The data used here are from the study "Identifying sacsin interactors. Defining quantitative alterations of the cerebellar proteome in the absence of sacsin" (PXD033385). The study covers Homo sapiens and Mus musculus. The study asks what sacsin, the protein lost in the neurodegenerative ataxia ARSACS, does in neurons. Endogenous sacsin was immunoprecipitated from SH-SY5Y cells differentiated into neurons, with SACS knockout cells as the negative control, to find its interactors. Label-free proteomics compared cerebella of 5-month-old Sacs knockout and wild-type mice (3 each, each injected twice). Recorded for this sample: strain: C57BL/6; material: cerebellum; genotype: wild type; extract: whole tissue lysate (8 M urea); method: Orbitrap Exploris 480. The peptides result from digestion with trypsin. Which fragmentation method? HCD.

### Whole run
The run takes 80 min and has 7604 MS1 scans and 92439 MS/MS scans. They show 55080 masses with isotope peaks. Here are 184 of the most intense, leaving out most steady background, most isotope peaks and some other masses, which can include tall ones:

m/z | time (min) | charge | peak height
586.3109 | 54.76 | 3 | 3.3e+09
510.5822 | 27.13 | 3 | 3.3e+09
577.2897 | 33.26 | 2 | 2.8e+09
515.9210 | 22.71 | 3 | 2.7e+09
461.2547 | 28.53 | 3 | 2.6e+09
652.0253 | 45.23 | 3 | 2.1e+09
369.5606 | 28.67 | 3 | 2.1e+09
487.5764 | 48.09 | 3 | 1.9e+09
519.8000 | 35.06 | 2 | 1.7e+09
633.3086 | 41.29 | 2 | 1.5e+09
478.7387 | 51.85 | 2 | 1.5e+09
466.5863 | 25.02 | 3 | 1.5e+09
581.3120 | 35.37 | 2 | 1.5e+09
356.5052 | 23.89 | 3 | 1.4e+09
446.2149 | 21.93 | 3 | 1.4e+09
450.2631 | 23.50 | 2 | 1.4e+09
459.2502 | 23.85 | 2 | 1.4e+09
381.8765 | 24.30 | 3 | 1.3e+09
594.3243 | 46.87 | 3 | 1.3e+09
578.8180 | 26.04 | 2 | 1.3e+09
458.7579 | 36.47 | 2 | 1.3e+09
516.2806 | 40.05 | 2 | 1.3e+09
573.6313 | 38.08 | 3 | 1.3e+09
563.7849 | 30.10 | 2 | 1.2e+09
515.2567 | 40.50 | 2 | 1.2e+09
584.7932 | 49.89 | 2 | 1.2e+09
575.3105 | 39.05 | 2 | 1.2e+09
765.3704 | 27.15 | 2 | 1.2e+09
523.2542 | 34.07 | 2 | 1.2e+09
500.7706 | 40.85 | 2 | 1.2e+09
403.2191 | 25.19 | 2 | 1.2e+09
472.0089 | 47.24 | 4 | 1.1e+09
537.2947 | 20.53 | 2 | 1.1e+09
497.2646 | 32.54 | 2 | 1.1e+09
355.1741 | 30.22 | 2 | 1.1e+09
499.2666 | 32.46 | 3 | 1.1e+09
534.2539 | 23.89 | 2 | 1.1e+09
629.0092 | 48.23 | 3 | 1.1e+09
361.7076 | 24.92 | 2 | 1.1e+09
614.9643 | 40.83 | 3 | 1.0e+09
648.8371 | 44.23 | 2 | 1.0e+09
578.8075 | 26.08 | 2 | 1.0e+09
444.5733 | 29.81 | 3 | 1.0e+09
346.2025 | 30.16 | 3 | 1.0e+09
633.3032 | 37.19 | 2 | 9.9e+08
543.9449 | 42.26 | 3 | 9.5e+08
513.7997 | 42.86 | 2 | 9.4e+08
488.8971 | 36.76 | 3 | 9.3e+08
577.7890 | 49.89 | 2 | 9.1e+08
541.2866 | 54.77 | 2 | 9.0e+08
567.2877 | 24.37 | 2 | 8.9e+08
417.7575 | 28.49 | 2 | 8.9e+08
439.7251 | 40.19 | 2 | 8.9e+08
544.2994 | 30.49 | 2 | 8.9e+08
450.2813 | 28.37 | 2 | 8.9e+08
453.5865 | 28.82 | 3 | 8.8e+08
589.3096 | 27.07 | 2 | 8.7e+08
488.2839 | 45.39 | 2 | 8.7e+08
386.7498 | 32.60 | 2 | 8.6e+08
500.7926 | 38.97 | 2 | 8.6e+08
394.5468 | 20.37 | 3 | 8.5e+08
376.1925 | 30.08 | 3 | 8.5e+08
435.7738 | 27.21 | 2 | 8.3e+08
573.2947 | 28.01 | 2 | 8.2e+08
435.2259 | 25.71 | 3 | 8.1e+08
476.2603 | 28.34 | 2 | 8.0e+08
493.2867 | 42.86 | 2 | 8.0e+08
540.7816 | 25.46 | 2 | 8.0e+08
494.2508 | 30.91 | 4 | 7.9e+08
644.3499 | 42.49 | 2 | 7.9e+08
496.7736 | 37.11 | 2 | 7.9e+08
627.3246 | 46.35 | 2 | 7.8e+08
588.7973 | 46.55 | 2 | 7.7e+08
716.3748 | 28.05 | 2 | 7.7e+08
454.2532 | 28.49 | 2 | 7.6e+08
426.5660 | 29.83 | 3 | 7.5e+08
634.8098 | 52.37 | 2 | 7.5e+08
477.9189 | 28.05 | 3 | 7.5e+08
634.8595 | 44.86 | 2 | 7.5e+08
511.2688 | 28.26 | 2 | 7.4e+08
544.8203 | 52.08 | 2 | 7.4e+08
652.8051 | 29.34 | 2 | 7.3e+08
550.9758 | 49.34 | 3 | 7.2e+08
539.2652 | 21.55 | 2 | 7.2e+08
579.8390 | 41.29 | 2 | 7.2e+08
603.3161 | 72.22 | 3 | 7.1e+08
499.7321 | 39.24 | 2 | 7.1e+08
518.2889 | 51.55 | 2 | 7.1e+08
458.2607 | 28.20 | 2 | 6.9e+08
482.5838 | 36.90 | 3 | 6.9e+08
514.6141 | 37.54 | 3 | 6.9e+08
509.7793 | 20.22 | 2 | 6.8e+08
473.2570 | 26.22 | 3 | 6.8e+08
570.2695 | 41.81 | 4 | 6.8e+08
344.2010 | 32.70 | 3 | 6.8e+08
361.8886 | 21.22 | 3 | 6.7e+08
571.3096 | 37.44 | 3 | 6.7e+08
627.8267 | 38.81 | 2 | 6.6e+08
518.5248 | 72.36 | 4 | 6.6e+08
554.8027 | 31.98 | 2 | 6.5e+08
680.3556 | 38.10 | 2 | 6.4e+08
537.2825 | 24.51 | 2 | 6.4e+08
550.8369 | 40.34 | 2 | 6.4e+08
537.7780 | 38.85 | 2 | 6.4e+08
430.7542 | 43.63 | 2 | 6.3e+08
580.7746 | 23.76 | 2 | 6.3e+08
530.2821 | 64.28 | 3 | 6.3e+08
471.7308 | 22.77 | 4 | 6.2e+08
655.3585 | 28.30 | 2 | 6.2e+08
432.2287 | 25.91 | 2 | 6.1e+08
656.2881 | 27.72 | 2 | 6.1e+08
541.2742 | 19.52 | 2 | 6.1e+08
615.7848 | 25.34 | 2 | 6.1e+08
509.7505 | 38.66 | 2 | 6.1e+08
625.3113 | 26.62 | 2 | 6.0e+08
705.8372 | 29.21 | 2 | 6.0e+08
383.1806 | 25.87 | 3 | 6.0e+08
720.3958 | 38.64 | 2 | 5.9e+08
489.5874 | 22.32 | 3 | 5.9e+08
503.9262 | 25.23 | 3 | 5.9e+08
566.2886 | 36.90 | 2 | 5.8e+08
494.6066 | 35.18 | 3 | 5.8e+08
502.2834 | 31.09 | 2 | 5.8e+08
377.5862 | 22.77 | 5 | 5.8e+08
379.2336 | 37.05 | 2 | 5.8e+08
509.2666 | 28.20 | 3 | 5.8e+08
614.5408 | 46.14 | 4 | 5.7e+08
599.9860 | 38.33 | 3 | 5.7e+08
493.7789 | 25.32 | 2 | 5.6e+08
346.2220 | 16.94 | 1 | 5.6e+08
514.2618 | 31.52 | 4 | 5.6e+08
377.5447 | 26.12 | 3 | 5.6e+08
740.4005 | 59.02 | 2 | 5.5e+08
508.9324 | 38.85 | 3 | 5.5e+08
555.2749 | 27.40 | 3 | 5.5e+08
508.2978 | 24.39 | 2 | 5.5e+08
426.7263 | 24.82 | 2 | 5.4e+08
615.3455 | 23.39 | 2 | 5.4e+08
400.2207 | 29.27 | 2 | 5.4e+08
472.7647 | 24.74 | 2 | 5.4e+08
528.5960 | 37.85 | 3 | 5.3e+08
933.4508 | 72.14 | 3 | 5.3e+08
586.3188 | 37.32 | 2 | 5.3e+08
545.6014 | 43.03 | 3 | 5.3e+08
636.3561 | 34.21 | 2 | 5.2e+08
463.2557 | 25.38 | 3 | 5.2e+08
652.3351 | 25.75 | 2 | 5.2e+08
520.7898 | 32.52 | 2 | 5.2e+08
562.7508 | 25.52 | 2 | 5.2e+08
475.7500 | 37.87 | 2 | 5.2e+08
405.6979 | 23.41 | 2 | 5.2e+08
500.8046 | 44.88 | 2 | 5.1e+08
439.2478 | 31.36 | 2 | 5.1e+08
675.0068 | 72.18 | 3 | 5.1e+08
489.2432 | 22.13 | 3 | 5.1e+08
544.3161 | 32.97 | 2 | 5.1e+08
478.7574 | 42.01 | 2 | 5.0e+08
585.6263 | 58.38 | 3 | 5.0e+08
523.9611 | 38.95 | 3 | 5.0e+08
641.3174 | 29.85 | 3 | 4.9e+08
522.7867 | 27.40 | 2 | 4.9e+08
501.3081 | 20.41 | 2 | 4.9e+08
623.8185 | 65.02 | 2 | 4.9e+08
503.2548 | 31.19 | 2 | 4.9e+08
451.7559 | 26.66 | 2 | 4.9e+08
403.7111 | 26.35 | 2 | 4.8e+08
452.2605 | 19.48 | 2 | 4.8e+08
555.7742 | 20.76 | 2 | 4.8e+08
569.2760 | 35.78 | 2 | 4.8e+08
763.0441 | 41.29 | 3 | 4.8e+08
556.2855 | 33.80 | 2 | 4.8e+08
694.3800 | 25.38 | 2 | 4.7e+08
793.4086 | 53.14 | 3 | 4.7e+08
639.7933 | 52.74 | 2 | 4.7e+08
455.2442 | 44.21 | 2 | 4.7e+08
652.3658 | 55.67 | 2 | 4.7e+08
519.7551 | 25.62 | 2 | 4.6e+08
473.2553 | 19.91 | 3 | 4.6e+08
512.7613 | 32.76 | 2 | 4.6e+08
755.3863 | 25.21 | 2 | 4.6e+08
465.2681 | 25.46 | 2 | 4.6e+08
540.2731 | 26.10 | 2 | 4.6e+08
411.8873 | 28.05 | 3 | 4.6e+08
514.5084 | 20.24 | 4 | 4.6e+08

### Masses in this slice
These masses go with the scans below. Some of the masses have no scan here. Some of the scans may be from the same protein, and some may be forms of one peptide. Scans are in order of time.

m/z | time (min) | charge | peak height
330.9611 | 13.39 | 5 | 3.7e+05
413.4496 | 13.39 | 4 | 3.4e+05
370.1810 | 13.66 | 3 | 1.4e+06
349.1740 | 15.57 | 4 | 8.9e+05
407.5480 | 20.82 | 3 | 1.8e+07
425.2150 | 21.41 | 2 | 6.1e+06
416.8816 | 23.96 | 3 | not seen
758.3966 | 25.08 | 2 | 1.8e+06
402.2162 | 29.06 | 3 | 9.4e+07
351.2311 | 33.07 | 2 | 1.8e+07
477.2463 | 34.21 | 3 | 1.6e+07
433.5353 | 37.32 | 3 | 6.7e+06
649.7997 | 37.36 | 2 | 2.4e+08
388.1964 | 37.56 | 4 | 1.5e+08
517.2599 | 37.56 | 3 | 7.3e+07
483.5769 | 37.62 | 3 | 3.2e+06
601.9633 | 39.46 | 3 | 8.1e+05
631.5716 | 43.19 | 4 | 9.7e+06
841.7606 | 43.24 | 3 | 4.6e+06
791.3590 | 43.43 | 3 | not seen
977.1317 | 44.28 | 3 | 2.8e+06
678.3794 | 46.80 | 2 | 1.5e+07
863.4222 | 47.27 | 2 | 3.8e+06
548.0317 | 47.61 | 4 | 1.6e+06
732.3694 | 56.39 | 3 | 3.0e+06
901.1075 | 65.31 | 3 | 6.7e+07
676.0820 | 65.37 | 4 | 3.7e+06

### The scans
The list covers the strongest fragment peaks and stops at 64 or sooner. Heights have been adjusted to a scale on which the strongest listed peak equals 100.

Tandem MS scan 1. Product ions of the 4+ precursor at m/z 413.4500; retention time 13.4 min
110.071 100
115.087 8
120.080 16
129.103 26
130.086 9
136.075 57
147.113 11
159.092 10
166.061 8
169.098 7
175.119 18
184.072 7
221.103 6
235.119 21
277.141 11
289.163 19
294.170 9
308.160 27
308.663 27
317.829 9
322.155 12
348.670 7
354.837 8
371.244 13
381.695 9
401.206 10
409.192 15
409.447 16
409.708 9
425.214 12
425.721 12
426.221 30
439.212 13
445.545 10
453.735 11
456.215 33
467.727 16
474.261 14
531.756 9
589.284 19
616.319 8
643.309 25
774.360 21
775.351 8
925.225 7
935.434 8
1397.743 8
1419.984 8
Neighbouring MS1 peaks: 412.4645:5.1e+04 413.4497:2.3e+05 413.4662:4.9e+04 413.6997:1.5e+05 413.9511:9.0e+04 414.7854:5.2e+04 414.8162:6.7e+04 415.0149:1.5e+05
Fragment annotation: H immonium at 110.07, Y immonium at 136.08, W immonium at 159.09, y1 at 175.12, internal PH at 235.12, b2-NH3 at 277.14, y2 at 289.16, b2 at 294.17, b4^2+ at 322.16, b8^3+ at 354.84, b9^3+ at 409.19, y3 at 426.22, b6^2+ at 439.21, y7^2+ at 456.22, b7^2+ at 467.73, b8^2+ at 531.76, y4 at 589.28, b4 at 643.31, y6 at 774.36
Ranked matches:
#1 HRWYPHGQYHNR: 99%
Protein: Large ribosomal subunit protein mL42 (Mrpl42, Q9CPV3)

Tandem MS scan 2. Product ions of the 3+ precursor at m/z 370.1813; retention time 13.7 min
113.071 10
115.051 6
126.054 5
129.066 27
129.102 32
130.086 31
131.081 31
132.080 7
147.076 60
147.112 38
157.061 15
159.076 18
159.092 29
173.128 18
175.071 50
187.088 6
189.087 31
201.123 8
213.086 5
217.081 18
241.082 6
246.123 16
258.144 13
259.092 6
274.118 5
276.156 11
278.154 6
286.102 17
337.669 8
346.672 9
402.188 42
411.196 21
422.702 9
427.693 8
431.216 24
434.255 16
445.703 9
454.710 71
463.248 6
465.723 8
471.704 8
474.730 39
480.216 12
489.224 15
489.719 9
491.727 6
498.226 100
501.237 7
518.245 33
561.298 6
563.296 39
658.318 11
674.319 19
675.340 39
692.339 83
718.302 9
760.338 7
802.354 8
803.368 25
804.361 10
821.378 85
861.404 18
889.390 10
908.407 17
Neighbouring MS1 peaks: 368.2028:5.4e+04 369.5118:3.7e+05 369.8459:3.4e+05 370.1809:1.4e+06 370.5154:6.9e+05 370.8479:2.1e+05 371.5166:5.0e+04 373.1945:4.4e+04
Fragment annotation: y1-H2O at 129.10, y1-NH3 at 130.09, internal SS-CO at 147.08, y1 at 147.11, internal SS-H2O at 157.06, a2 at 173.13, internal SS at 175.07, internal SE-CO at 189.09, b2 at 201.12, internal SE at 217.08, internal EE-H2O at 241.08, internal EE at 259.09, y2 at 278.15, y5-H2O^2+ at 337.67, y5^2+ at 346.67, y6-H2O^2+ at 402.19, y6^2+ at 411.20, y3 at 434.26, y7-H2O^2+ at 445.70, y7^2+ at 454.71, y8-H2O^2+ at 489.22, y8-NH3^2+ at 489.72, y8^2+ at 498.23, y4 at 563.30, y5 at 692.34, y6-H2O at 803.37, y6-NH3 at 804.36, y6 at 821.38, y7 at 908.41
Ranked matches:
#1 ISSEEERMK: 99%
Protein: MICOS complex subunit Mic19 (Chchd3, Q9CRB9)

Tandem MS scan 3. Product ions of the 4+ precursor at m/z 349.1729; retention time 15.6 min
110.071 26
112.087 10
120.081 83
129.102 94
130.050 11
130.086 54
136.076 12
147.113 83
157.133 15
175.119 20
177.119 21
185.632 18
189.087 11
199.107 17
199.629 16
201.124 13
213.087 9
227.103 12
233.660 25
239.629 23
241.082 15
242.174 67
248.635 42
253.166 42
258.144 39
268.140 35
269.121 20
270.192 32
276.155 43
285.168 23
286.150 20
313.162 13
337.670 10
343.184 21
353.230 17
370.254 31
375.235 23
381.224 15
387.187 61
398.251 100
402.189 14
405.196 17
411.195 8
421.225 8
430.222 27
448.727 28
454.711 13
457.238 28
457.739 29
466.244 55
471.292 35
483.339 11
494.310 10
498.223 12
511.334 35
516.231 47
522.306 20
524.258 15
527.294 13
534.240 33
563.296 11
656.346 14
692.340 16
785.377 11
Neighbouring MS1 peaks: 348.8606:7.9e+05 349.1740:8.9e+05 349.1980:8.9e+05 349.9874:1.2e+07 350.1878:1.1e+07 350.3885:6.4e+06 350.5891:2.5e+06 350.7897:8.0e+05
Compared with scan 2, the neutral mass is about 285.14 Da heavier. Shared peaks include scan 2's y1, y4, y5, y6^2+, y7^2+ and y8^2+.
Fragment annotation: R-NH3 immonium at 112.09, y1-H2O at 129.10, y1-NH3 at 130.09, y1 at 147.11, b2-H2O at 268.14, b2-NH3 at 269.12, b2 at 286.15, y5-H2O^2+ at 337.67, b3-H2O at 381.22, y6-H2O^2+ at 402.19, y6^2+ at 411.20, y7^2+ at 454.71, y8^2+ at 498.22, y4 at 563.30, y5 at 692.34
Ranked matches:
#1 ERISSEEERMK: 99%
Protein: MICOS complex subunit Mic19 (Chchd3, Q9CRB9)

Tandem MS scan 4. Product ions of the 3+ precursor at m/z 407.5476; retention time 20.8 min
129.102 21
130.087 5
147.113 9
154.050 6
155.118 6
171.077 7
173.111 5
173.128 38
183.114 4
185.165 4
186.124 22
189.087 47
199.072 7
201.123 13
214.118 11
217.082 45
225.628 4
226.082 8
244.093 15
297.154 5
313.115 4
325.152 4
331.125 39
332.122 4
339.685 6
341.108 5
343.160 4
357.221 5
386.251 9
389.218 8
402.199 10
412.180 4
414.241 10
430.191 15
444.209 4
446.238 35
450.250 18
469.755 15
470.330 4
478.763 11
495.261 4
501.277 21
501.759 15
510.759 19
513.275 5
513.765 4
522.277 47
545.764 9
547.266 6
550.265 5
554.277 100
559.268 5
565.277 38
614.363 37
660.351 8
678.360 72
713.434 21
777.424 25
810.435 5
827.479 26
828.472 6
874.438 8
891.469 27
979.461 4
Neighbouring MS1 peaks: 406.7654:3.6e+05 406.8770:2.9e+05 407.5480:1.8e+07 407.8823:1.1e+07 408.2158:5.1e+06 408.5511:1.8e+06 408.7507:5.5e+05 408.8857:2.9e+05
Fragment annotation: y1-H2O at 129.10, y1-NH3 at 130.09, y1 at 147.11, a2 at 173.13, b2-H2O at 183.11, internal NV-CO at 186.12, internal SE-CO at 189.09, internal SE-H2O at 199.07, b2 at 201.12, internal NV at 214.12, internal SE at 217.08, y3^2+ at 225.63, internal EN-H2O at 226.08, internal EN at 244.09, internal SEN-H2O at 313.12, internal ENV-H2O at 325.15, internal SEN at 331.13, y5^2+ at 339.69, internal ENV at 343.16, y6-CH4SO^2+ at 357.22, y3-CH4SO at 386.25, y6^2+ at 389.22, y7-CH4SO^2+ at 414.24, internal SENV at 430.19, b4 at 444.21, y7^2+ at 446.24, y3 at 450.25, y8-CH4SO^2+ at 478.76, y4-CH4SO at 501.28, y8-H2O^2+ at 501.76, y8^2+ at 510.76, y9-CH4SO^2+ at 522.28, y9-NH3^2+ at 545.76, y4-H2O at 547.27, y9^2+ at 554.28, y4 at 565.28, y5-CH4SO at 614.36, y5-H2O at 660.35, y5 at 678.36, y6-CH4SO at 713.43, y6 at 777.42, y7-NH3 at 874.44, y7 at 891.47
Ranked matches:
#1 LSENVIDRM(ox)K: 99%
Protein: MICOS complex subunit Mic19 (Chchd3, Q9CRB9)

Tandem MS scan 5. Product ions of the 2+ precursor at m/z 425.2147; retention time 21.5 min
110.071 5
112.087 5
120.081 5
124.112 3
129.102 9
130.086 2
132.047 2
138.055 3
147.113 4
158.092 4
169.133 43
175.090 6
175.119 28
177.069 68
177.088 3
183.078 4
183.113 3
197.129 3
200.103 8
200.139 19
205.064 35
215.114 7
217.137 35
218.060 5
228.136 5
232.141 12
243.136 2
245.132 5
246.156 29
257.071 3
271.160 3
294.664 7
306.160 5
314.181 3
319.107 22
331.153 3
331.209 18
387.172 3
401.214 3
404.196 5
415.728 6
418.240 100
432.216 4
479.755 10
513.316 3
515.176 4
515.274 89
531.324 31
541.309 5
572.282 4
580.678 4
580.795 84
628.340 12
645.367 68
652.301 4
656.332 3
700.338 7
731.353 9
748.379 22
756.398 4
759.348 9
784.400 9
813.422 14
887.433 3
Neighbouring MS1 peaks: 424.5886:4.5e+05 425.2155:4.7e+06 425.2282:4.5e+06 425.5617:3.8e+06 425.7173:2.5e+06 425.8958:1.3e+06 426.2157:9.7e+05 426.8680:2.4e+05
Fragment annotation: R-NH3 immonium at 112.09, y1-NH3 at 158.09, y1 at 175.12, a2 at 177.07, internal NI-CO at 200.14, b2 at 205.06, y2-NH3 at 215.11, internal CN at 218.06, internal NI at 228.14, y2 at 232.14, y3-NH3 at 314.18, b3 at 319.11, y3 at 331.21, y4-NH3 at 401.21, y4 at 418.24, y5-H2O at 513.32, y5 at 531.32, y6-NH3 at 628.34, y6 at 645.37, y7-NH3 at 731.35, y7 at 748.38
Ranked matches:
#1 TCNISVGR: 99%
Protein: Phytanoyl-CoA hydroxylase-interacting protein (Phyhip, Q8K0S0) (or a close relative)

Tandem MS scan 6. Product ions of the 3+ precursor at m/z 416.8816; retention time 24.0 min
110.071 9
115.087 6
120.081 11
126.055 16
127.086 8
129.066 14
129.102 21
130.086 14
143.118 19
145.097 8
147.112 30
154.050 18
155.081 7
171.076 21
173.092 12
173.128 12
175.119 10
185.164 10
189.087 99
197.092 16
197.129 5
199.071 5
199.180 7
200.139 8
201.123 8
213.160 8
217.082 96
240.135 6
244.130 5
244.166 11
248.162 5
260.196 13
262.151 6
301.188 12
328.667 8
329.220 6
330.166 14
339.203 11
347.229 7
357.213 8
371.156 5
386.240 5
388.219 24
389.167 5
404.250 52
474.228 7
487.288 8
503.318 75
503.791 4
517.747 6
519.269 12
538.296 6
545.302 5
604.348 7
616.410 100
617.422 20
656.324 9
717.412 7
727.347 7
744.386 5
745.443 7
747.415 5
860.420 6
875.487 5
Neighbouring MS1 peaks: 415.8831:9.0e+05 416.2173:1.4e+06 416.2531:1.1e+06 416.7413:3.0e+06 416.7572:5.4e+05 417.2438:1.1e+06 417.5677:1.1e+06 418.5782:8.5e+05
Fragment annotation: no assignments
Ranked matches: no confident match

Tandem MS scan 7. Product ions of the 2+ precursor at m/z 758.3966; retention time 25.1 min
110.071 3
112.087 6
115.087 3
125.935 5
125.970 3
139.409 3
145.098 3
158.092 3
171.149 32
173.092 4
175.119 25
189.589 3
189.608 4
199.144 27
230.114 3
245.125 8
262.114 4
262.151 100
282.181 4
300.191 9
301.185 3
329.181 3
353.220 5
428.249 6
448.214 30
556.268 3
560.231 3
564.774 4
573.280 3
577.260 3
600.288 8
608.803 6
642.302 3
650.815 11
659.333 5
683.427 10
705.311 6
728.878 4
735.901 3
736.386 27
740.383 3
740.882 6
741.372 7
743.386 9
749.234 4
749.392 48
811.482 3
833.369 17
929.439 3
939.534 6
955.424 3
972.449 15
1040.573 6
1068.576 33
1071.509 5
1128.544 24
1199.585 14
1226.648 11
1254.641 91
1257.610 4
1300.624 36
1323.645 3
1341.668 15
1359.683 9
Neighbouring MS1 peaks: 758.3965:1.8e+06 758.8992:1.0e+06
Fragment annotation: R-NH3 immonium at 112.09, internal TA-CO at 145.10, y1-NH3 at 158.09, a2 at 171.15, internal TA at 173.09, y1 at 175.12, b2 at 199.14, internal TAG at 230.11, y2-NH3 at 245.13, y2 at 262.15, b3-H2O at 282.18, b3 at 300.19, internal VTAG at 329.18, b4-H2O at 353.22, b5 at 428.25, y4 at 448.21, y5-NH3 at 560.23, y10-NH3^2+ at 564.77, y10^2+ at 573.28, y5 at 577.26, y11-NH3^2+ at 600.29, y11^2+ at 608.80, y12-NH3^2+ at 650.82, y12^2+ at 659.33, y6 at 705.31, parent-H2O^2+ at 749.39, b8 at 811.48, y7 at 833.37, b9 at 939.53, y8-NH3 at 972.45, b10 at 1068.58, y9-NH3 at 1071.51, y10-NH3 at 1128.54, y11-NH3 at 1199.59, a12 at 1226.65, b12 at 1254.64, y12-NH3 at 1300.62, b13 at 1341.67
Ranked matches:
#1 VVTAGVRQQEGESR: 99%
Protein: L-lactate dehydrogenase B chain (Ldhb, P16125)

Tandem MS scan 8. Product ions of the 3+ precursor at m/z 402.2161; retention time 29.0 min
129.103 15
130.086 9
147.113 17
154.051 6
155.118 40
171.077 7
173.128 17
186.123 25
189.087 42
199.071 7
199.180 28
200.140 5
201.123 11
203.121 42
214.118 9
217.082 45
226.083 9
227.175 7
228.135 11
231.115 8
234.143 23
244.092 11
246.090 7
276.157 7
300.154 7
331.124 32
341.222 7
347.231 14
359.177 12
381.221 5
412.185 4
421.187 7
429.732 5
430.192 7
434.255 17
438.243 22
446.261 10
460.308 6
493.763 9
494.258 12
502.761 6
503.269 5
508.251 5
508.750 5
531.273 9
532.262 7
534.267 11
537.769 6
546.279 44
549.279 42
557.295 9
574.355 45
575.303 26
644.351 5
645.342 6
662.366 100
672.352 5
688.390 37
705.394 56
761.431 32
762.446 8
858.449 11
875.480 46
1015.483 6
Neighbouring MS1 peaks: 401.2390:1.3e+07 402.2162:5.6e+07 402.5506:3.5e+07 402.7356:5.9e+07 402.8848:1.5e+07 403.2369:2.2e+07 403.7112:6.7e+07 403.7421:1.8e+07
Compared with scan 4, this peptide measures about 15.99 Da lighter. Recurring here: that scan's b2 and y1. Moved by the same mass, divided by the ion's charge: scan 4's y3 to 434.26, y4 to 549.28, y5 to 662.37, y6 to 761.43, y6^2+ to 381.22.
Fragment annotation: y1-H2O at 129.10, y1-NH3 at 130.09, y1 at 147.11, a2 at 173.13, b2 at 201.12, internal SEN at 331.12, y6^2+ at 381.22, y7-NH3^2+ at 429.73, internal SENV at 430.19, y3 at 434.26, y7^2+ at 438.24, y8-H2O^2+ at 493.76, y8^2+ at 502.76, y4-H2O at 531.27, y4-NH3 at 532.26, y9-NH3^2+ at 537.77, y9^2+ at 546.28, y4 at 549.28, y5-H2O at 644.35, y5-NH3 at 645.34, y5 at 662.37, y6 at 761.43, y7-NH3 at 858.45, y7 at 875.48
Ranked matches:
#1 LSENVIDRMK: 99%
Protein: MICOS complex subunit Mic19 (Chchd3, Q9CRB9)

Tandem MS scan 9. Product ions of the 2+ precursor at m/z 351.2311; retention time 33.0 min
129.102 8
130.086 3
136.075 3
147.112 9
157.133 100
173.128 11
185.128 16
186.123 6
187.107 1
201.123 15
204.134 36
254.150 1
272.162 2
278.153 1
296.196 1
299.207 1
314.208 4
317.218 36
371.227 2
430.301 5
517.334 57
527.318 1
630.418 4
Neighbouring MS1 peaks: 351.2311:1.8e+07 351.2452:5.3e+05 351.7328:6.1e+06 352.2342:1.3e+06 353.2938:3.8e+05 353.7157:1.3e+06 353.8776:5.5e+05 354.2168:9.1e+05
Fragment annotation: y1-H2O at 129.10, y1-NH3 at 130.09, y1 at 147.11, a2 at 157.13, internal LS-CO at 173.13, b2 at 185.13, y2-H2O at 186.12, y2-NH3 at 187.11, internal LS at 201.12, y2 at 204.13, b3-H2O at 254.15, b3 at 272.16, internal LSL-H2O at 296.20, y3-H2O at 299.21, internal LSL at 314.21, y3 at 317.22, internal SLIG at 371.23, y4 at 430.30, y5 at 517.33, y6 at 630.42
Ranked matches:
#1 ALSLIGK: 45%
#2 AISILGK: 45%
Protein: L-lactate dehydrogenase B chain (Ldhb, P16125) (or a close relative)

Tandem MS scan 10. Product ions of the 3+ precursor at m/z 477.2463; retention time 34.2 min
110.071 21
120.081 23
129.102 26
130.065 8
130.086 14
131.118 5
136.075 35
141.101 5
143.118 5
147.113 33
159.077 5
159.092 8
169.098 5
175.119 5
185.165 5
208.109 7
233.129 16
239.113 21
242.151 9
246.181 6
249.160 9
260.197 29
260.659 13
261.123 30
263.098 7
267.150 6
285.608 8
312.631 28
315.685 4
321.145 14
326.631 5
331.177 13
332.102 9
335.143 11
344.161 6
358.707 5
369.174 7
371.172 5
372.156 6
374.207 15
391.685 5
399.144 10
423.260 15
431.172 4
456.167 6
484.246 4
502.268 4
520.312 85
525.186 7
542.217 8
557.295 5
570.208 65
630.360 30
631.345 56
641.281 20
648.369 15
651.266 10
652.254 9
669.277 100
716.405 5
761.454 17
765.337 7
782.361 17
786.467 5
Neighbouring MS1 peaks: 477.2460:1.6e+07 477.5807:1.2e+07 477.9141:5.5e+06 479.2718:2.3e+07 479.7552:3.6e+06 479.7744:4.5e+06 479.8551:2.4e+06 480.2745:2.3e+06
Fragment annotation: H immonium at 110.07, y1-H2O at 129.10, y1-NH3 at 130.09, Y immonium at 136.08, y1 at 147.11, internal PY-CO at 233.13, b2 at 239.11, internal LQ at 242.15, y2 at 260.20, y4^2+ at 260.66, internal PY at 261.12, b5^2+ at 285.61, b6-NH3^2+ at 326.63, internal C(cam)GN at 332.10, b6^2+ at 335.14, internal PYL at 374.21, b7^2+ at 391.69, b3 at 399.14, y3 at 423.26, internal C(cam)GNV at 431.17, b4 at 456.17, internal LQPY at 502.27, y4 at 520.31, a5 at 542.22, b5 at 570.21, y5-NH3 at 631.35, a6 at 641.28, y5 at 648.37, b6-H2O at 651.27, b6-NH3 at 652.25, b6 at 669.28, y6 at 761.45, b7-NH3 at 765.34, b7 at 782.36
Ranked matches:
#1 THC(cam)GNVLQPYLK: 99%
Protein: Phytanoyl-CoA hydroxylase-interacting protein (Phyhip, Q8K0S0)

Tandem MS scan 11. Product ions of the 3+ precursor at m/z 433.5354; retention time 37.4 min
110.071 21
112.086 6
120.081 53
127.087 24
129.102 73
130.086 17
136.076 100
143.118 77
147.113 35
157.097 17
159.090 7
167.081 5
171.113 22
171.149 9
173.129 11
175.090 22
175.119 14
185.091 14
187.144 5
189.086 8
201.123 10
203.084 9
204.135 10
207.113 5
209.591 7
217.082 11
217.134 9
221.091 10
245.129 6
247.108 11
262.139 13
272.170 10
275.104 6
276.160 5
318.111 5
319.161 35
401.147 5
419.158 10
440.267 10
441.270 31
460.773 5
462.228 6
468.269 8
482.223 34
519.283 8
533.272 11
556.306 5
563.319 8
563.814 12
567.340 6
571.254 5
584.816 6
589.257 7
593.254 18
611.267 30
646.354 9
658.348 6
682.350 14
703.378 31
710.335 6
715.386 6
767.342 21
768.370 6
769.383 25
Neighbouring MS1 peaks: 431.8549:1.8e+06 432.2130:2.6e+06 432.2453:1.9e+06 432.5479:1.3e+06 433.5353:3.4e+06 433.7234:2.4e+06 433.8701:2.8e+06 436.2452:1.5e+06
Fragment annotation: y1-H2O at 129.10, y1-NH3 at 130.09, Y immonium at 136.08, y1 at 147.11, a2 at 175.09, b2 at 203.08, y2 at 262.14, b3 at 318.11, y3 at 319.16, b4-H2O at 401.15, b4 at 419.16, y4 at 482.22, b6-H2O at 571.25, b6 at 589.26, y5-H2O at 593.25, y5 at 611.27, y6 at 710.34
Ranked matches:
#1 AMDTLGVEYGDK: 99%
Protein: Guanine nucleotide-binding protein G(o) subunit alpha (Gnao1, P18872)

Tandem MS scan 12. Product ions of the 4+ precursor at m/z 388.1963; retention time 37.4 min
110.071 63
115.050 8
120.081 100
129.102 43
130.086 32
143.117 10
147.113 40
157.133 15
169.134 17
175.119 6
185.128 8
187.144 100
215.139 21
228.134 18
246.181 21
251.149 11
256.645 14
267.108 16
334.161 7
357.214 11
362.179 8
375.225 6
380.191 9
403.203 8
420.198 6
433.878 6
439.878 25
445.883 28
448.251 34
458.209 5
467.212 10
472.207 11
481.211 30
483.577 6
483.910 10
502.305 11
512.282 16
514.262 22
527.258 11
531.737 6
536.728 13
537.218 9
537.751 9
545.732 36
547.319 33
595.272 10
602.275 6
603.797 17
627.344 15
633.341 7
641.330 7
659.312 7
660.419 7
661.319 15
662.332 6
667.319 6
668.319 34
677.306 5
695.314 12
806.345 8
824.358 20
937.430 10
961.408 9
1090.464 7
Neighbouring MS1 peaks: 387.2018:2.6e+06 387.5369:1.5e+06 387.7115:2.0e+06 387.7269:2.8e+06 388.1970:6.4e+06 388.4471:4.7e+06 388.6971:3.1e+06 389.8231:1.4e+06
Fragment annotation: H immonium at 110.07, F immonium at 120.08, y1-H2O at 129.10, y1-NH3 at 130.09, y1 at 147.11, a2 at 187.14, b2 at 215.14, y2 at 246.18, y4^2+ at 256.65, internal EH at 267.11, y3-H2O at 357.21, y3 at 375.23, y10^3+ at 445.88, y11^3+ at 483.58, y4 at 512.28, internal LEDR at 514.26, y9^2+ at 603.80, y5 at 641.33, y10-H2O^2+ at 659.31, y10^2+ at 668.32
Ranked matches:
#1 TLEDRFFEHEVK: 99%
Protein: V-type proton ATPase subunit d 1 (Atp6v0d1, P51863)

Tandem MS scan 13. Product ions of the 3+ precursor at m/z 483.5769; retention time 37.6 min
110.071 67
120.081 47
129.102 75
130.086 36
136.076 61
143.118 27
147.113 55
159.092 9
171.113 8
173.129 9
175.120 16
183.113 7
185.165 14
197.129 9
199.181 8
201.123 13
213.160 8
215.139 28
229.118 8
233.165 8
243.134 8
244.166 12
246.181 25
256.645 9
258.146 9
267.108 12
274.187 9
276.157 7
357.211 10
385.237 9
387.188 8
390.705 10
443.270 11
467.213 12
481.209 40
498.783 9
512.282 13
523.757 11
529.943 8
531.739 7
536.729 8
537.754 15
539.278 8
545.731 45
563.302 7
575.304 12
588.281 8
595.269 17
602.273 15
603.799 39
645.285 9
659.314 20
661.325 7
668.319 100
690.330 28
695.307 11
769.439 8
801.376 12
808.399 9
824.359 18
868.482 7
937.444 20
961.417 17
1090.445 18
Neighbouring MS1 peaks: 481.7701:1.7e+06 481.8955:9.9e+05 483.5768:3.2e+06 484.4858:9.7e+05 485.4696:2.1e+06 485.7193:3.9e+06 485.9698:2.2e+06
Relative to scan 12, this peptide measures about 101.05 Da lighter. Shared peaks include scan 12's y1, y2, y4, y4^2+, y9^2+ and y10^2+.
Fragment annotation: H immonium at 110.07, F immonium at 120.08, y1-H2O at 129.10, y1-NH3 at 130.09, y1 at 147.11, internal EV-CO at 201.12, a2 at 215.14, internal EV at 229.12, b2 at 243.13, y2 at 246.18, y4^2+ at 256.65, internal EH at 267.11, y3-H2O at 357.21, y4 at 512.28, b8^2+ at 537.75, b9^2+ at 602.27, y9^2+ at 603.80, y10-H2O^2+ at 659.31, b5 at 661.33, y10^2+ at 668.32, b6 at 808.40, b7 at 937.44
Ranked matches:
#1 LEDRFFEHEVK: 99%
Protein: V-type proton ATPase subunit d 1 (Atp6v0d1, P51863)

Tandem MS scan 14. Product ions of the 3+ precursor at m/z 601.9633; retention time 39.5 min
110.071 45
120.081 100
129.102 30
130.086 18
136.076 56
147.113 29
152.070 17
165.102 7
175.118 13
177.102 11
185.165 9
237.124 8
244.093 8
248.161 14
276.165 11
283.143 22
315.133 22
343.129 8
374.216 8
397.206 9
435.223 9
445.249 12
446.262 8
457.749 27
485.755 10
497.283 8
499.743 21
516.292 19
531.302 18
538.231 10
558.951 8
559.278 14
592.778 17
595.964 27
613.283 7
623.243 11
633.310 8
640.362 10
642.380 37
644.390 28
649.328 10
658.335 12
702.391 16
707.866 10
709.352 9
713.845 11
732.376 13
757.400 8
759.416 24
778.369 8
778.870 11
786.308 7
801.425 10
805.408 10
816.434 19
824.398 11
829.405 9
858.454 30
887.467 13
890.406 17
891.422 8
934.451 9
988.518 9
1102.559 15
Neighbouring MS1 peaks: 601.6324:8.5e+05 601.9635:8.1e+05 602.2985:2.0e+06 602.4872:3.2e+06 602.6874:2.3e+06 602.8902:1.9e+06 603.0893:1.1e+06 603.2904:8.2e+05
Fragment annotation: H immonium at 110.07, F immonium at 120.08, y1-H2O at 129.10, y1-NH3 at 130.09, y1 at 147.11, y2 at 248.16, b7^2+ at 435.22, b8^2+ at 499.74, b9^2+ at 592.78, b5 at 633.31, b10^2+ at 649.33, b11^2+ at 713.85, b6 at 732.38, b12^2+ at 778.37, b12^2+ isotope at 778.87, y6 at 805.41, y7 at 934.45
Ranked matches:
#1 RSFQNVHEWLEETK via the M+1 peak: 99%
Protein: Ras-related protein Rab-39B (Rab39b, Q8BHC1)

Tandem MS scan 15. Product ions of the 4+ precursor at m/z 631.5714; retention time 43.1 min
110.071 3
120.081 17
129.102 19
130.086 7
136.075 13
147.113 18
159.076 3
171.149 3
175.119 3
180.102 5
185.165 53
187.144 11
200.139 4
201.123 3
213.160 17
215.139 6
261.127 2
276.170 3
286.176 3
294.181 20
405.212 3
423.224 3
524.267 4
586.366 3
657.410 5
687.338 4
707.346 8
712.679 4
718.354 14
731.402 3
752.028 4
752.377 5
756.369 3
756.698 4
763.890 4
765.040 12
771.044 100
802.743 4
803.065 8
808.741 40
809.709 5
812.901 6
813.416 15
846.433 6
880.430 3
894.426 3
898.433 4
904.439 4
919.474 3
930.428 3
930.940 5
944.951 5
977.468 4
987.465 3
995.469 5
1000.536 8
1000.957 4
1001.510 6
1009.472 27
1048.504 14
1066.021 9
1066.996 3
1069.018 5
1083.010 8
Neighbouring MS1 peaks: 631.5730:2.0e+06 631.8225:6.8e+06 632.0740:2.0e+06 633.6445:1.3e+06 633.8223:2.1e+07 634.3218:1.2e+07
Fragment annotation: F immonium at 120.08, y1-H2O at 129.10, y1-NH3 at 130.09, Y immonium at 136.08, y1 at 147.11, internal GT at 159.08, a2 at 185.17, b2 at 213.16, y2-H2O at 276.17, y2 at 294.18, y3-H2O at 405.21, y3 at 423.22, y4 at 524.27, y5 at 687.34, y17^3+ at 718.35, y18^3+ at 752.03, y19^3+ at 771.04, y20^3+ at 808.74, b14^2+ at 813.42, y7-H2O at 880.43, y7 at 898.43
Ranked matches:
#1 VLGTPTREQIREMNPNYTEFK: 99%
Protein: Glycogen synthase kinase-3 beta (Gsk3b, Q9WV60) (or a close relative)

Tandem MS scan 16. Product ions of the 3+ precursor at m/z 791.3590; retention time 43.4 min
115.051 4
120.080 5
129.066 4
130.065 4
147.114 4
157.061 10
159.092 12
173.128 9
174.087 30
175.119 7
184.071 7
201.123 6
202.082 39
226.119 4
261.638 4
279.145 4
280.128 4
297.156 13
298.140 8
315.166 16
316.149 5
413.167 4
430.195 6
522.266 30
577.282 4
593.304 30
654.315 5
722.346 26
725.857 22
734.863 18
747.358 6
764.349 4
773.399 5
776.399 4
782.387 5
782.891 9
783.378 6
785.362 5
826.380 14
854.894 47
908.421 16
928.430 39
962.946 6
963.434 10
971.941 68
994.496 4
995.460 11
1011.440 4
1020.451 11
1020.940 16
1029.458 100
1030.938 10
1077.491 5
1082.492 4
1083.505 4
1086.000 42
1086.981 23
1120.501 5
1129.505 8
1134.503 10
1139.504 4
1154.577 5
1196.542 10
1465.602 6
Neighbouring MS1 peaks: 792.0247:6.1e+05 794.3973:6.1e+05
Fragment annotation: internal GG at 115.05, F immonium at 120.08, W immonium at 159.09, internal SL-CO at 173.13, a2 at 174.09, y1 at 175.12, b2-H2O at 184.07, internal SL at 201.12, b2 at 202.08, y4^2+ at 261.64, y5^2+ at 297.16, b3-NH3 at 298.14, b3 at 315.17, internal SLD at 316.15, b4-NH3 at 413.17, b4 at 430.20, y4 at 522.27, y5 at 593.30, y6 at 722.35, parent-H2O^3+ at 785.36, y15^2+ at 826.38, y16^2+ at 854.89, y7 at 908.42, y17^2+ at 928.43, y18-H2O^2+ at 962.95, y18-NH3^2+ at 963.43, y18^2+ at 971.94, y8 at 995.46, y19-H2O^2+ at 1020.45, y19-NH3^2+ at 1020.94, y19^2+ at 1029.46, y20-NH3^2+ at 1077.49, y9 at 1082.49, y9 isotope at 1083.51, y20^2+ at 1086.00, y21-H2O^2+ at 1120.50, y21^2+ at 1129.51, y10 at 1139.50, y11 at 1196.54
Ranked matches:
#1 NSLDSFGGRNQGGSSWEAPYSR: 99%
Protein: DBIRD complex subunit ZNF326 (Znf326, O88291)

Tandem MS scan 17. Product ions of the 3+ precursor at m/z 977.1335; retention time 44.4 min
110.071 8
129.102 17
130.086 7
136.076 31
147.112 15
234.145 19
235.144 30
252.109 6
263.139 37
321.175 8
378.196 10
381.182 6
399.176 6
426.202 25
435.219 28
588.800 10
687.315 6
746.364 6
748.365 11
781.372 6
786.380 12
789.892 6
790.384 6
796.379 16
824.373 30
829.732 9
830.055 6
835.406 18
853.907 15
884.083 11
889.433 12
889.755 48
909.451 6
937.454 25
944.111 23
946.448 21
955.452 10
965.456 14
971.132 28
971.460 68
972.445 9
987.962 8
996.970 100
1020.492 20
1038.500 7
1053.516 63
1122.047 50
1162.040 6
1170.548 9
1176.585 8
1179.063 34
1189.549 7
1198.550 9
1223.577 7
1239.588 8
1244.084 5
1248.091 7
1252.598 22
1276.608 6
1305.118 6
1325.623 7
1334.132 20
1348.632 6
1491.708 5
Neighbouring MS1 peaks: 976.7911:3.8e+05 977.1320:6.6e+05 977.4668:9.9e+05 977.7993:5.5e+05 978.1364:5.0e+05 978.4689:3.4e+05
Fragment annotation: H immonium at 110.07, y1-H2O at 129.10, y1-NH3 at 130.09, Y immonium at 136.08, y1 at 147.11, y2 at 234.15, a2 at 235.14, internal NH at 252.11, b2 at 263.14, y3 at 321.18, y4 at 378.20, internal FNH at 399.18, b3 at 426.20, y5 at 435.22, y13^2+ at 588.80, b5 at 687.32, y15^2+ at 746.36, a6 at 796.38, b6 at 824.37, y24^3+ at 835.41, y17^2+ at 853.91, y18^2+ at 889.43, y25^3+ at 889.76, b7 at 937.45, y26^3+ at 944.11, y19^2+ at 946.45, b15^2+ at 955.45, parent-H2O^3+ at 971.13, parent-NH3^3+ at 971.46, y20-H2O^2+ at 987.96, y20^2+ at 996.97, y12 at 1020.49, b8 at 1038.50, y21^2+ at 1053.52, y22^2+ at 1122.05, y23-NH3^2+ at 1170.55, y13 at 1176.59, y23^2+ at 1179.06, b21-H2O^2+ at 1189.55, b21^2+ at 1198.55, b10 at 1223.58, b22-NH3^2+ at 1239.59, y24-NH3^2+ at 1244.08, b22^2+ at 1248.09, y24^2+ at 1252.60, b23^2+ at 1276.61, b24^2+ at 1305.12, y25-NH3^2+ at 1325.62, y25^2+ at 1334.13, b25^2+ at 1348.63, y15 at 1491.71
Ranked matches:
#1 VYYFNHITNASQWERPSGGSTVGGSSK: 99%
Protein: Peptidyl-prolyl cis-trans isomerase NIMA-interacting 1 (Pin1, Q9QUR7)

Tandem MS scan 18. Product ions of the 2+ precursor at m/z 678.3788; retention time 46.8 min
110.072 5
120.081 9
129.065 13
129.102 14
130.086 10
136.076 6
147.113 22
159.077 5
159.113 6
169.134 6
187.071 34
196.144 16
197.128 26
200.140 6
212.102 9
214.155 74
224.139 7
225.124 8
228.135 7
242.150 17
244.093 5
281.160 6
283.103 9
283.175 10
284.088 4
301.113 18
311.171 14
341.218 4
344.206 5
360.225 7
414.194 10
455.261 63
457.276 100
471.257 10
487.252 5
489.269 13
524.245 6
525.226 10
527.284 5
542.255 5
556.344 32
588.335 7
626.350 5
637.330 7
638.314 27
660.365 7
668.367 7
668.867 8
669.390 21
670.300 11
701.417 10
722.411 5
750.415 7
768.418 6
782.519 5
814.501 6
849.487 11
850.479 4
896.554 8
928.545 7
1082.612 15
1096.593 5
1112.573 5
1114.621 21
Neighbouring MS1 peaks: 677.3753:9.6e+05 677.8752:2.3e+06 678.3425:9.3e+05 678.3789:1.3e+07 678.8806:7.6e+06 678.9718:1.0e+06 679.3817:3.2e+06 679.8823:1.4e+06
Fragment annotation: y1-H2O at 129.10, y1-NH3 at 130.09, y1 at 147.11, b2 at 244.09, b4 at 414.19, b5 at 527.28, y6 at 588.34, b6-H2O at 637.33, b6-NH3 at 638.31, y7 at 701.42, b7-H2O at 750.42, b7 at 768.42
Ranked matches:
#1 ENVALQLGLSPSK: 90%
#2 SSSVKPVVDPAAAK: 10%
Protein: Suppressor of cytokine signaling 5 (Socs5, O54928)

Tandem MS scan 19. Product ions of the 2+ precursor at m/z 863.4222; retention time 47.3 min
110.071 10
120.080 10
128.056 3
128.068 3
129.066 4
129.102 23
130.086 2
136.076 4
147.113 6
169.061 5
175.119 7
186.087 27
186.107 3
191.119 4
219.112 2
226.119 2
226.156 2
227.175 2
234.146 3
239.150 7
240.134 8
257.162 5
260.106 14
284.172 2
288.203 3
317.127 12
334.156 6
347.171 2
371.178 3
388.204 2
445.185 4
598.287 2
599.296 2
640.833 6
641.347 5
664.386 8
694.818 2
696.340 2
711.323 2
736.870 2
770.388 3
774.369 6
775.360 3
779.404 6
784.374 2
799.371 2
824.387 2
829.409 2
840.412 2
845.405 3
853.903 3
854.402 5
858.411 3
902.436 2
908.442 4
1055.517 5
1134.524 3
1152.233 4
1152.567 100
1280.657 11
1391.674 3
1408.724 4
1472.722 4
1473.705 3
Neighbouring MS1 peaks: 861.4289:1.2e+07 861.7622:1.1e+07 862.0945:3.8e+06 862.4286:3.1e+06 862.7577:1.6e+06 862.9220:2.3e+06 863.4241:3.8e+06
Fragment annotation: F immonium at 120.08, b2-NH3 at 169.06, y1 at 175.12, b2 at 186.09, internal FA-CO at 191.12, internal FA at 219.11, internal KP at 226.16, internal QK at 257.16, internal QM at 260.11, y2 at 288.20, b3 at 317.13, internal MQK at 388.20, b4 at 445.19, y11^2+ at 640.83, y6 at 664.39, y12-NH3^2+ at 696.34, y13^2+ at 770.39, y7 at 779.40, parent-NH3^2+ at 854.40, y8 at 908.44, y9 at 1055.52, y10 at 1152.57, y11 at 1280.66, y12-NH3 at 1391.67, y12 at 1408.72
Ranked matches:
#1 GQMQKPFEDASFALR via the M+1 peak: 90%
Protein: Peptidyl-prolyl cis-trans isomerase NIMA-interacting 1 (Pin1, Q9QUR7)

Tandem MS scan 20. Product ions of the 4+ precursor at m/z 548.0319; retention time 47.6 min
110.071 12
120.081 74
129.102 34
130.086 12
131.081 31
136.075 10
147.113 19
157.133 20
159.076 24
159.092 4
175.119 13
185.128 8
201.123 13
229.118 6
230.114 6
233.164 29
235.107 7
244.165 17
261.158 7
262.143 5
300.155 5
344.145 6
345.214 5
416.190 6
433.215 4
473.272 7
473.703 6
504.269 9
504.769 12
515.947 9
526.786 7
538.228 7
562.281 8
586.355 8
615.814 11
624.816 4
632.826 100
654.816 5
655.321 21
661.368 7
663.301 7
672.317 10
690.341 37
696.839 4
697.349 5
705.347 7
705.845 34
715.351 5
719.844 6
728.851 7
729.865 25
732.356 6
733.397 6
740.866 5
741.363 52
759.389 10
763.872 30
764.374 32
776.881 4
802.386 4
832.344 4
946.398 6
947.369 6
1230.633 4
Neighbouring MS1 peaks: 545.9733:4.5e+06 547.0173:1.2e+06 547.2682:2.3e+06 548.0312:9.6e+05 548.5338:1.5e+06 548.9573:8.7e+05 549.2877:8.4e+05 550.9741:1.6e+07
Fragment annotation: H immonium at 110.07, F immonium at 120.08, y1-H2O at 129.10, y1-NH3 at 130.09, y1 at 147.11, y2 at 244.17, y3 at 345.21, y4 at 473.27, y5 at 586.36, b12-H2O^2+ at 663.30, b13-H2O^2+ at 719.84, b13^2+ at 728.85, y13-H2O^2+ at 733.40, b14^2+ at 802.39
Ranked matches:
#1 LKGEMM(ox)DLQHGSLFLQTPK: 50%
#2 LKGEM(ox)MDLQHGSLFLQTPK: 40%
Protein: L-lactate dehydrogenase B chain (Ldhb, P16125)

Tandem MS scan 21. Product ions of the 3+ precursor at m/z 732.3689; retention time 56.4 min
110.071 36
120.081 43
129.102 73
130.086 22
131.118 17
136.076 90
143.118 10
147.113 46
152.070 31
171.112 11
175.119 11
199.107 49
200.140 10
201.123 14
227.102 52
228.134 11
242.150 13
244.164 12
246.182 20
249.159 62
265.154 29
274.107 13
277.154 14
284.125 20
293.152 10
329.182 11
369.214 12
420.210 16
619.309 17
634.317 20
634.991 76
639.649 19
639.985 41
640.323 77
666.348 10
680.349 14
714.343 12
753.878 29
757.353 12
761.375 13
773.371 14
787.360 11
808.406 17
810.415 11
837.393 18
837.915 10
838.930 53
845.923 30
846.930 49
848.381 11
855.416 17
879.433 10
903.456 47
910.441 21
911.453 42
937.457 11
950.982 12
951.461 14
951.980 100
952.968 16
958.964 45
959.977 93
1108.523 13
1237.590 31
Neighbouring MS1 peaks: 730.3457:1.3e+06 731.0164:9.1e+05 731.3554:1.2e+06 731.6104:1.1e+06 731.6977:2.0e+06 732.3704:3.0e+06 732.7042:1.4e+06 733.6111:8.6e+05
Fragment annotation: y1-H2O at 129.10, y1-NH3 at 130.09, Y immonium at 136.08, y1 at 147.11, internal GLA at 242.15, y2 at 246.18, a2 at 249.16, b2 at 277.15, y17^3+ at 640.32, y5 at 666.35, y13^2+ at 753.88, y14^2+ at 810.42, b15-H2O^2+ at 837.92, y15^2+ at 838.93, b15^2+ at 846.93, y16^2+ at 903.46, y17-H2O^2+ at 950.98, y17-NH3^2+ at 951.46, y17^2+ at 959.98
Ranked matches:
#1 LYP(ox)EGLAQLARADDYEQVK: 70%
#2 anything else: 30%
Protein: V-type proton ATPase subunit d 1 (Atp6v0d1, P51863), if the peptide is right

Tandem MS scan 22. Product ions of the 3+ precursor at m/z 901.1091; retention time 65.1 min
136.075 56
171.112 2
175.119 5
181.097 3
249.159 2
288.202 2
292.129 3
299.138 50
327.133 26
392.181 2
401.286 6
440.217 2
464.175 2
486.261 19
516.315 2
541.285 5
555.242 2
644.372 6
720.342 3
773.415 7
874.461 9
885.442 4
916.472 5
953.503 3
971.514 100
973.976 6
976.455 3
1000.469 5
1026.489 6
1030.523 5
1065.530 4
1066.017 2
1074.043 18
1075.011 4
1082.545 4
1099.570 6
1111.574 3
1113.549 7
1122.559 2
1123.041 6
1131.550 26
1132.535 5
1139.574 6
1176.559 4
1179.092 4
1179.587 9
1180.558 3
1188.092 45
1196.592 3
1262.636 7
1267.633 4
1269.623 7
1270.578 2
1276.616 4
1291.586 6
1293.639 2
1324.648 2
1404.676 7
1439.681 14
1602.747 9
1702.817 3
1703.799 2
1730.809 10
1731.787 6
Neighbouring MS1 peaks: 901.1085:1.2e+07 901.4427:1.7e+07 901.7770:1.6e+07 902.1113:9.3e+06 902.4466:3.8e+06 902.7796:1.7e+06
Fragment annotation: Y immonium at 136.08, internal IG at 171.11, y1 at 175.12, y2 at 288.20, internal YQ at 292.13, a2 at 299.14, b2 at 327.13, internal YLD at 392.18, y3 at 401.29, b3 at 440.22, internal GDYQ at 464.18, y8^2+ at 486.26, y4 at 516.32, y9-H2O^2+ at 541.29, b4 at 555.24, y5 at 644.37, b13^2+ at 720.34, y6 at 773.42, y7 at 874.46, y16^2+ at 916.47, y8-H2O at 953.50, y8 at 971.51, y17^2+ at 973.98, b8 at 1026.49, y18^2+ at 1030.52, y19-NH3^2+ at 1065.53, y19^2+ at 1074.04, y9-NH3 at 1082.55, y9 at 1099.57, a9 at 1111.57, y20-NH3^2+ at 1123.04, y20^2+ at 1131.55, b9 at 1139.57, y21-H2O^2+ at 1179.09, y21-H2O^2+ isotope at 1179.59, y21^2+ at 1188.09, b10 at 1196.59, y10 at 1262.64, b11 at 1267.63, y22^2+ at 1269.62, b12 at 1324.65, b13 at 1439.68, b14 at 1602.75, b15 at 1730.81
Ranked matches:
#1 YYLDSLDRIGAGDYQPTEQDILR: 99%
Protein: Guanine nucleotide-binding protein G(o) subunit alpha (Gnao1, P18872)

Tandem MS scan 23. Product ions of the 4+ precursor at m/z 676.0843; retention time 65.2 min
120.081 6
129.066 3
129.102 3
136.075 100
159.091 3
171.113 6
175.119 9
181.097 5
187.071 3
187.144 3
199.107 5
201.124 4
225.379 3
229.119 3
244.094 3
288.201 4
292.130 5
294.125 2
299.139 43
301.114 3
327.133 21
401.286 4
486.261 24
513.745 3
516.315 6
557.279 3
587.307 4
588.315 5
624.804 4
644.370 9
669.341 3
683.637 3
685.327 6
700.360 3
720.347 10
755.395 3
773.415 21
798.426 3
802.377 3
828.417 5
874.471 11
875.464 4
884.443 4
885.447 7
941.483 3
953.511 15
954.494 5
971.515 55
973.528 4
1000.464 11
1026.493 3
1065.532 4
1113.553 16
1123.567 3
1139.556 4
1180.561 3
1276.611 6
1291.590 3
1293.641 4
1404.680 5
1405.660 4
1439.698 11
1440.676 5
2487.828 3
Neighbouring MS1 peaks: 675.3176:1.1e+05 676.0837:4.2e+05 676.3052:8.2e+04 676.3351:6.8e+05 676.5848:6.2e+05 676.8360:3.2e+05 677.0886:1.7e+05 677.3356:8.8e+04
The same neutral mass as scan 22, at another charge and at about the same time. The peaks in common include scan 22's y2, y3, y4, y5, y6, y7, y8 and y8^2+.
Fragment annotation: internal GA at 129.07, Y immonium at 136.08, internal IG at 171.11, y1 at 175.12, internal PT-H2O at 181.10, internal PT at 199.11, internal SL at 201.12, internal LD at 229.12, internal QD at 244.09, y2 at 288.20, internal YQ at 292.13, a2 at 299.14, internal GAGD at 301.11, b2 at 327.13, y3 at 401.29, y8^2+ at 486.26, b8^2+ at 513.75, y4 at 516.32, y5 at 644.37, b13^2+ at 720.35, y6-H2O at 755.40, y6 at 773.42, y7 at 874.47, y8-H2O at 953.51, y8-NH3 at 954.49, y8 at 971.52, b8 at 1026.49, y19-NH3^2+ at 1065.53, b9 at 1139.56, b13 at 1439.70
Ranked matches:
#1 YYLDSLDRIGAGDYQPTEQDILR: 99%
Protein: Guanine nucleotide-binding protein G(o) subunit alpha (Gnao1, P18872)

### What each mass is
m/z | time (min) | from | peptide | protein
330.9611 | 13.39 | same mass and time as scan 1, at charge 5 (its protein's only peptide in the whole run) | HRWYPHGQYHNR | Mrpl42 (rests on one peptide)
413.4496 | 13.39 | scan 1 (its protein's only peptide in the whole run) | HRWYPHGQYHNR | Mrpl42 (rests on one peptide)
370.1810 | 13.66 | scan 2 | ISSEEERMK | Chchd3
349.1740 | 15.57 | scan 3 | ERISSEEERMK | Chchd3
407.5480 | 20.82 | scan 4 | LSENVIDRM(ox)K | Chchd3
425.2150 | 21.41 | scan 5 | TCNISVGR | Phyhip (or a close relative)
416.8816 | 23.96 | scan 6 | no label | -
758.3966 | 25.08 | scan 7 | VVTAGVRQQEGESR | Ldhb
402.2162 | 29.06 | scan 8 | LSENVIDRMK | Chchd3
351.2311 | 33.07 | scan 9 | ALSLIGK (I or L uncertain) | Ldhb (or a close relative)
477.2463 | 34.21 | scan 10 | THC(cam)GNVLQPYLK | Phyhip
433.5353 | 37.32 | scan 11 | AMDTLGVEYGDK | Gnao1
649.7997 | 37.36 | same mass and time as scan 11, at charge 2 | AMDTLGVEYGDK | Gnao1
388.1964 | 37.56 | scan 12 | TLEDRFFEHEVK | Atp6v0d1
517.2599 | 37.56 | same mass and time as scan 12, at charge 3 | TLEDRFFEHEVK | Atp6v0d1
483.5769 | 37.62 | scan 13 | LEDRFFEHEVK | Atp6v0d1
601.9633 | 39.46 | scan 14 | RSFQNVHEWLEETK via the M+1 peak | Rab39b
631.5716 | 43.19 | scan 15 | VLGTPTREQIREMNPNYTEFK | Gsk3b (or a close relative)
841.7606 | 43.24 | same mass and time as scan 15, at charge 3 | VLGTPTREQIREMNPNYTEFK | Gsk3b (or a close relative)
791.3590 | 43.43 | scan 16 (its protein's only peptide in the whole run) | NSLDSFGGRNQGGSSWEAPYSR | Znf326 (rests on one peptide)
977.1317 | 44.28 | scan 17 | VYYFNHITNASQWERPSGGSTVGGSSK | Pin1
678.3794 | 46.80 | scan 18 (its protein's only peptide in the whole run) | ENVALQLGLSPSK | Socs5 (rests on one peptide)
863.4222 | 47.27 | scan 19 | GQMQKPFEDASFALR via the M+1 peak | Pin1
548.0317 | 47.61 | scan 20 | LKGEMM(ox)DLQHGSLFLQTPK (site uncertain) | Ldhb
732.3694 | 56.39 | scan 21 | LYP(ox)EGLAQLARADDYEQVK (uncertain) | Atp6v0d1, if the peptide is right
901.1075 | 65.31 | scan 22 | YYLDSLDRIGAGDYQPTEQDILR | Gnao1
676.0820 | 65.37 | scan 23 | YYLDSLDRIGAGDYQPTEQDILR | Gnao1

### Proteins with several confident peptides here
- Scans 2, 3, 4 and 8: 3 peptides of MICOS complex subunit Mic19 (Chchd3, Q9CRB9). These scans cover residues 28-37 and 109-119 of its 227 residues.
- Scans 5 and 10: 2 peptides of Phytanoyl-CoA hydroxylase-interacting protein (Phyhip, Q8K0S0). These scans cover residues 154-165 and 323-330 of its 330 residues. 1 of the peptides could also come from a close relative.
- Scans 7, 9 and 20: 3 peptides of L-lactate dehydrogenase B chain (Ldhb, P16125). These scans cover residues 37-43, 59-77 and 94-107 of its 334 residues. 1 of the peptides could also come from a close relative.
- Scans 11, 22 and 23: 2 peptides of Guanine nucleotide-binding protein G(o) subunit alpha (Gnao1, P18872). These scans cover residues 87-98 and 155-177 of its 354 residues.
- Scans 12 and 13: 2 peptides of V-type proton ATPase subunit d 1 (Atp6v0d1, P51863). These scans cover residues 289-300 of its 351 residues. Scan 21 may belong here too.
- Scans 17 and 19: 2 peptides of Peptidyl-prolyl cis-trans isomerase NIMA-interacting 1 (Pin1, Q9QUR7). These scans cover residues 22-48 and 130-144 of its 165 residues.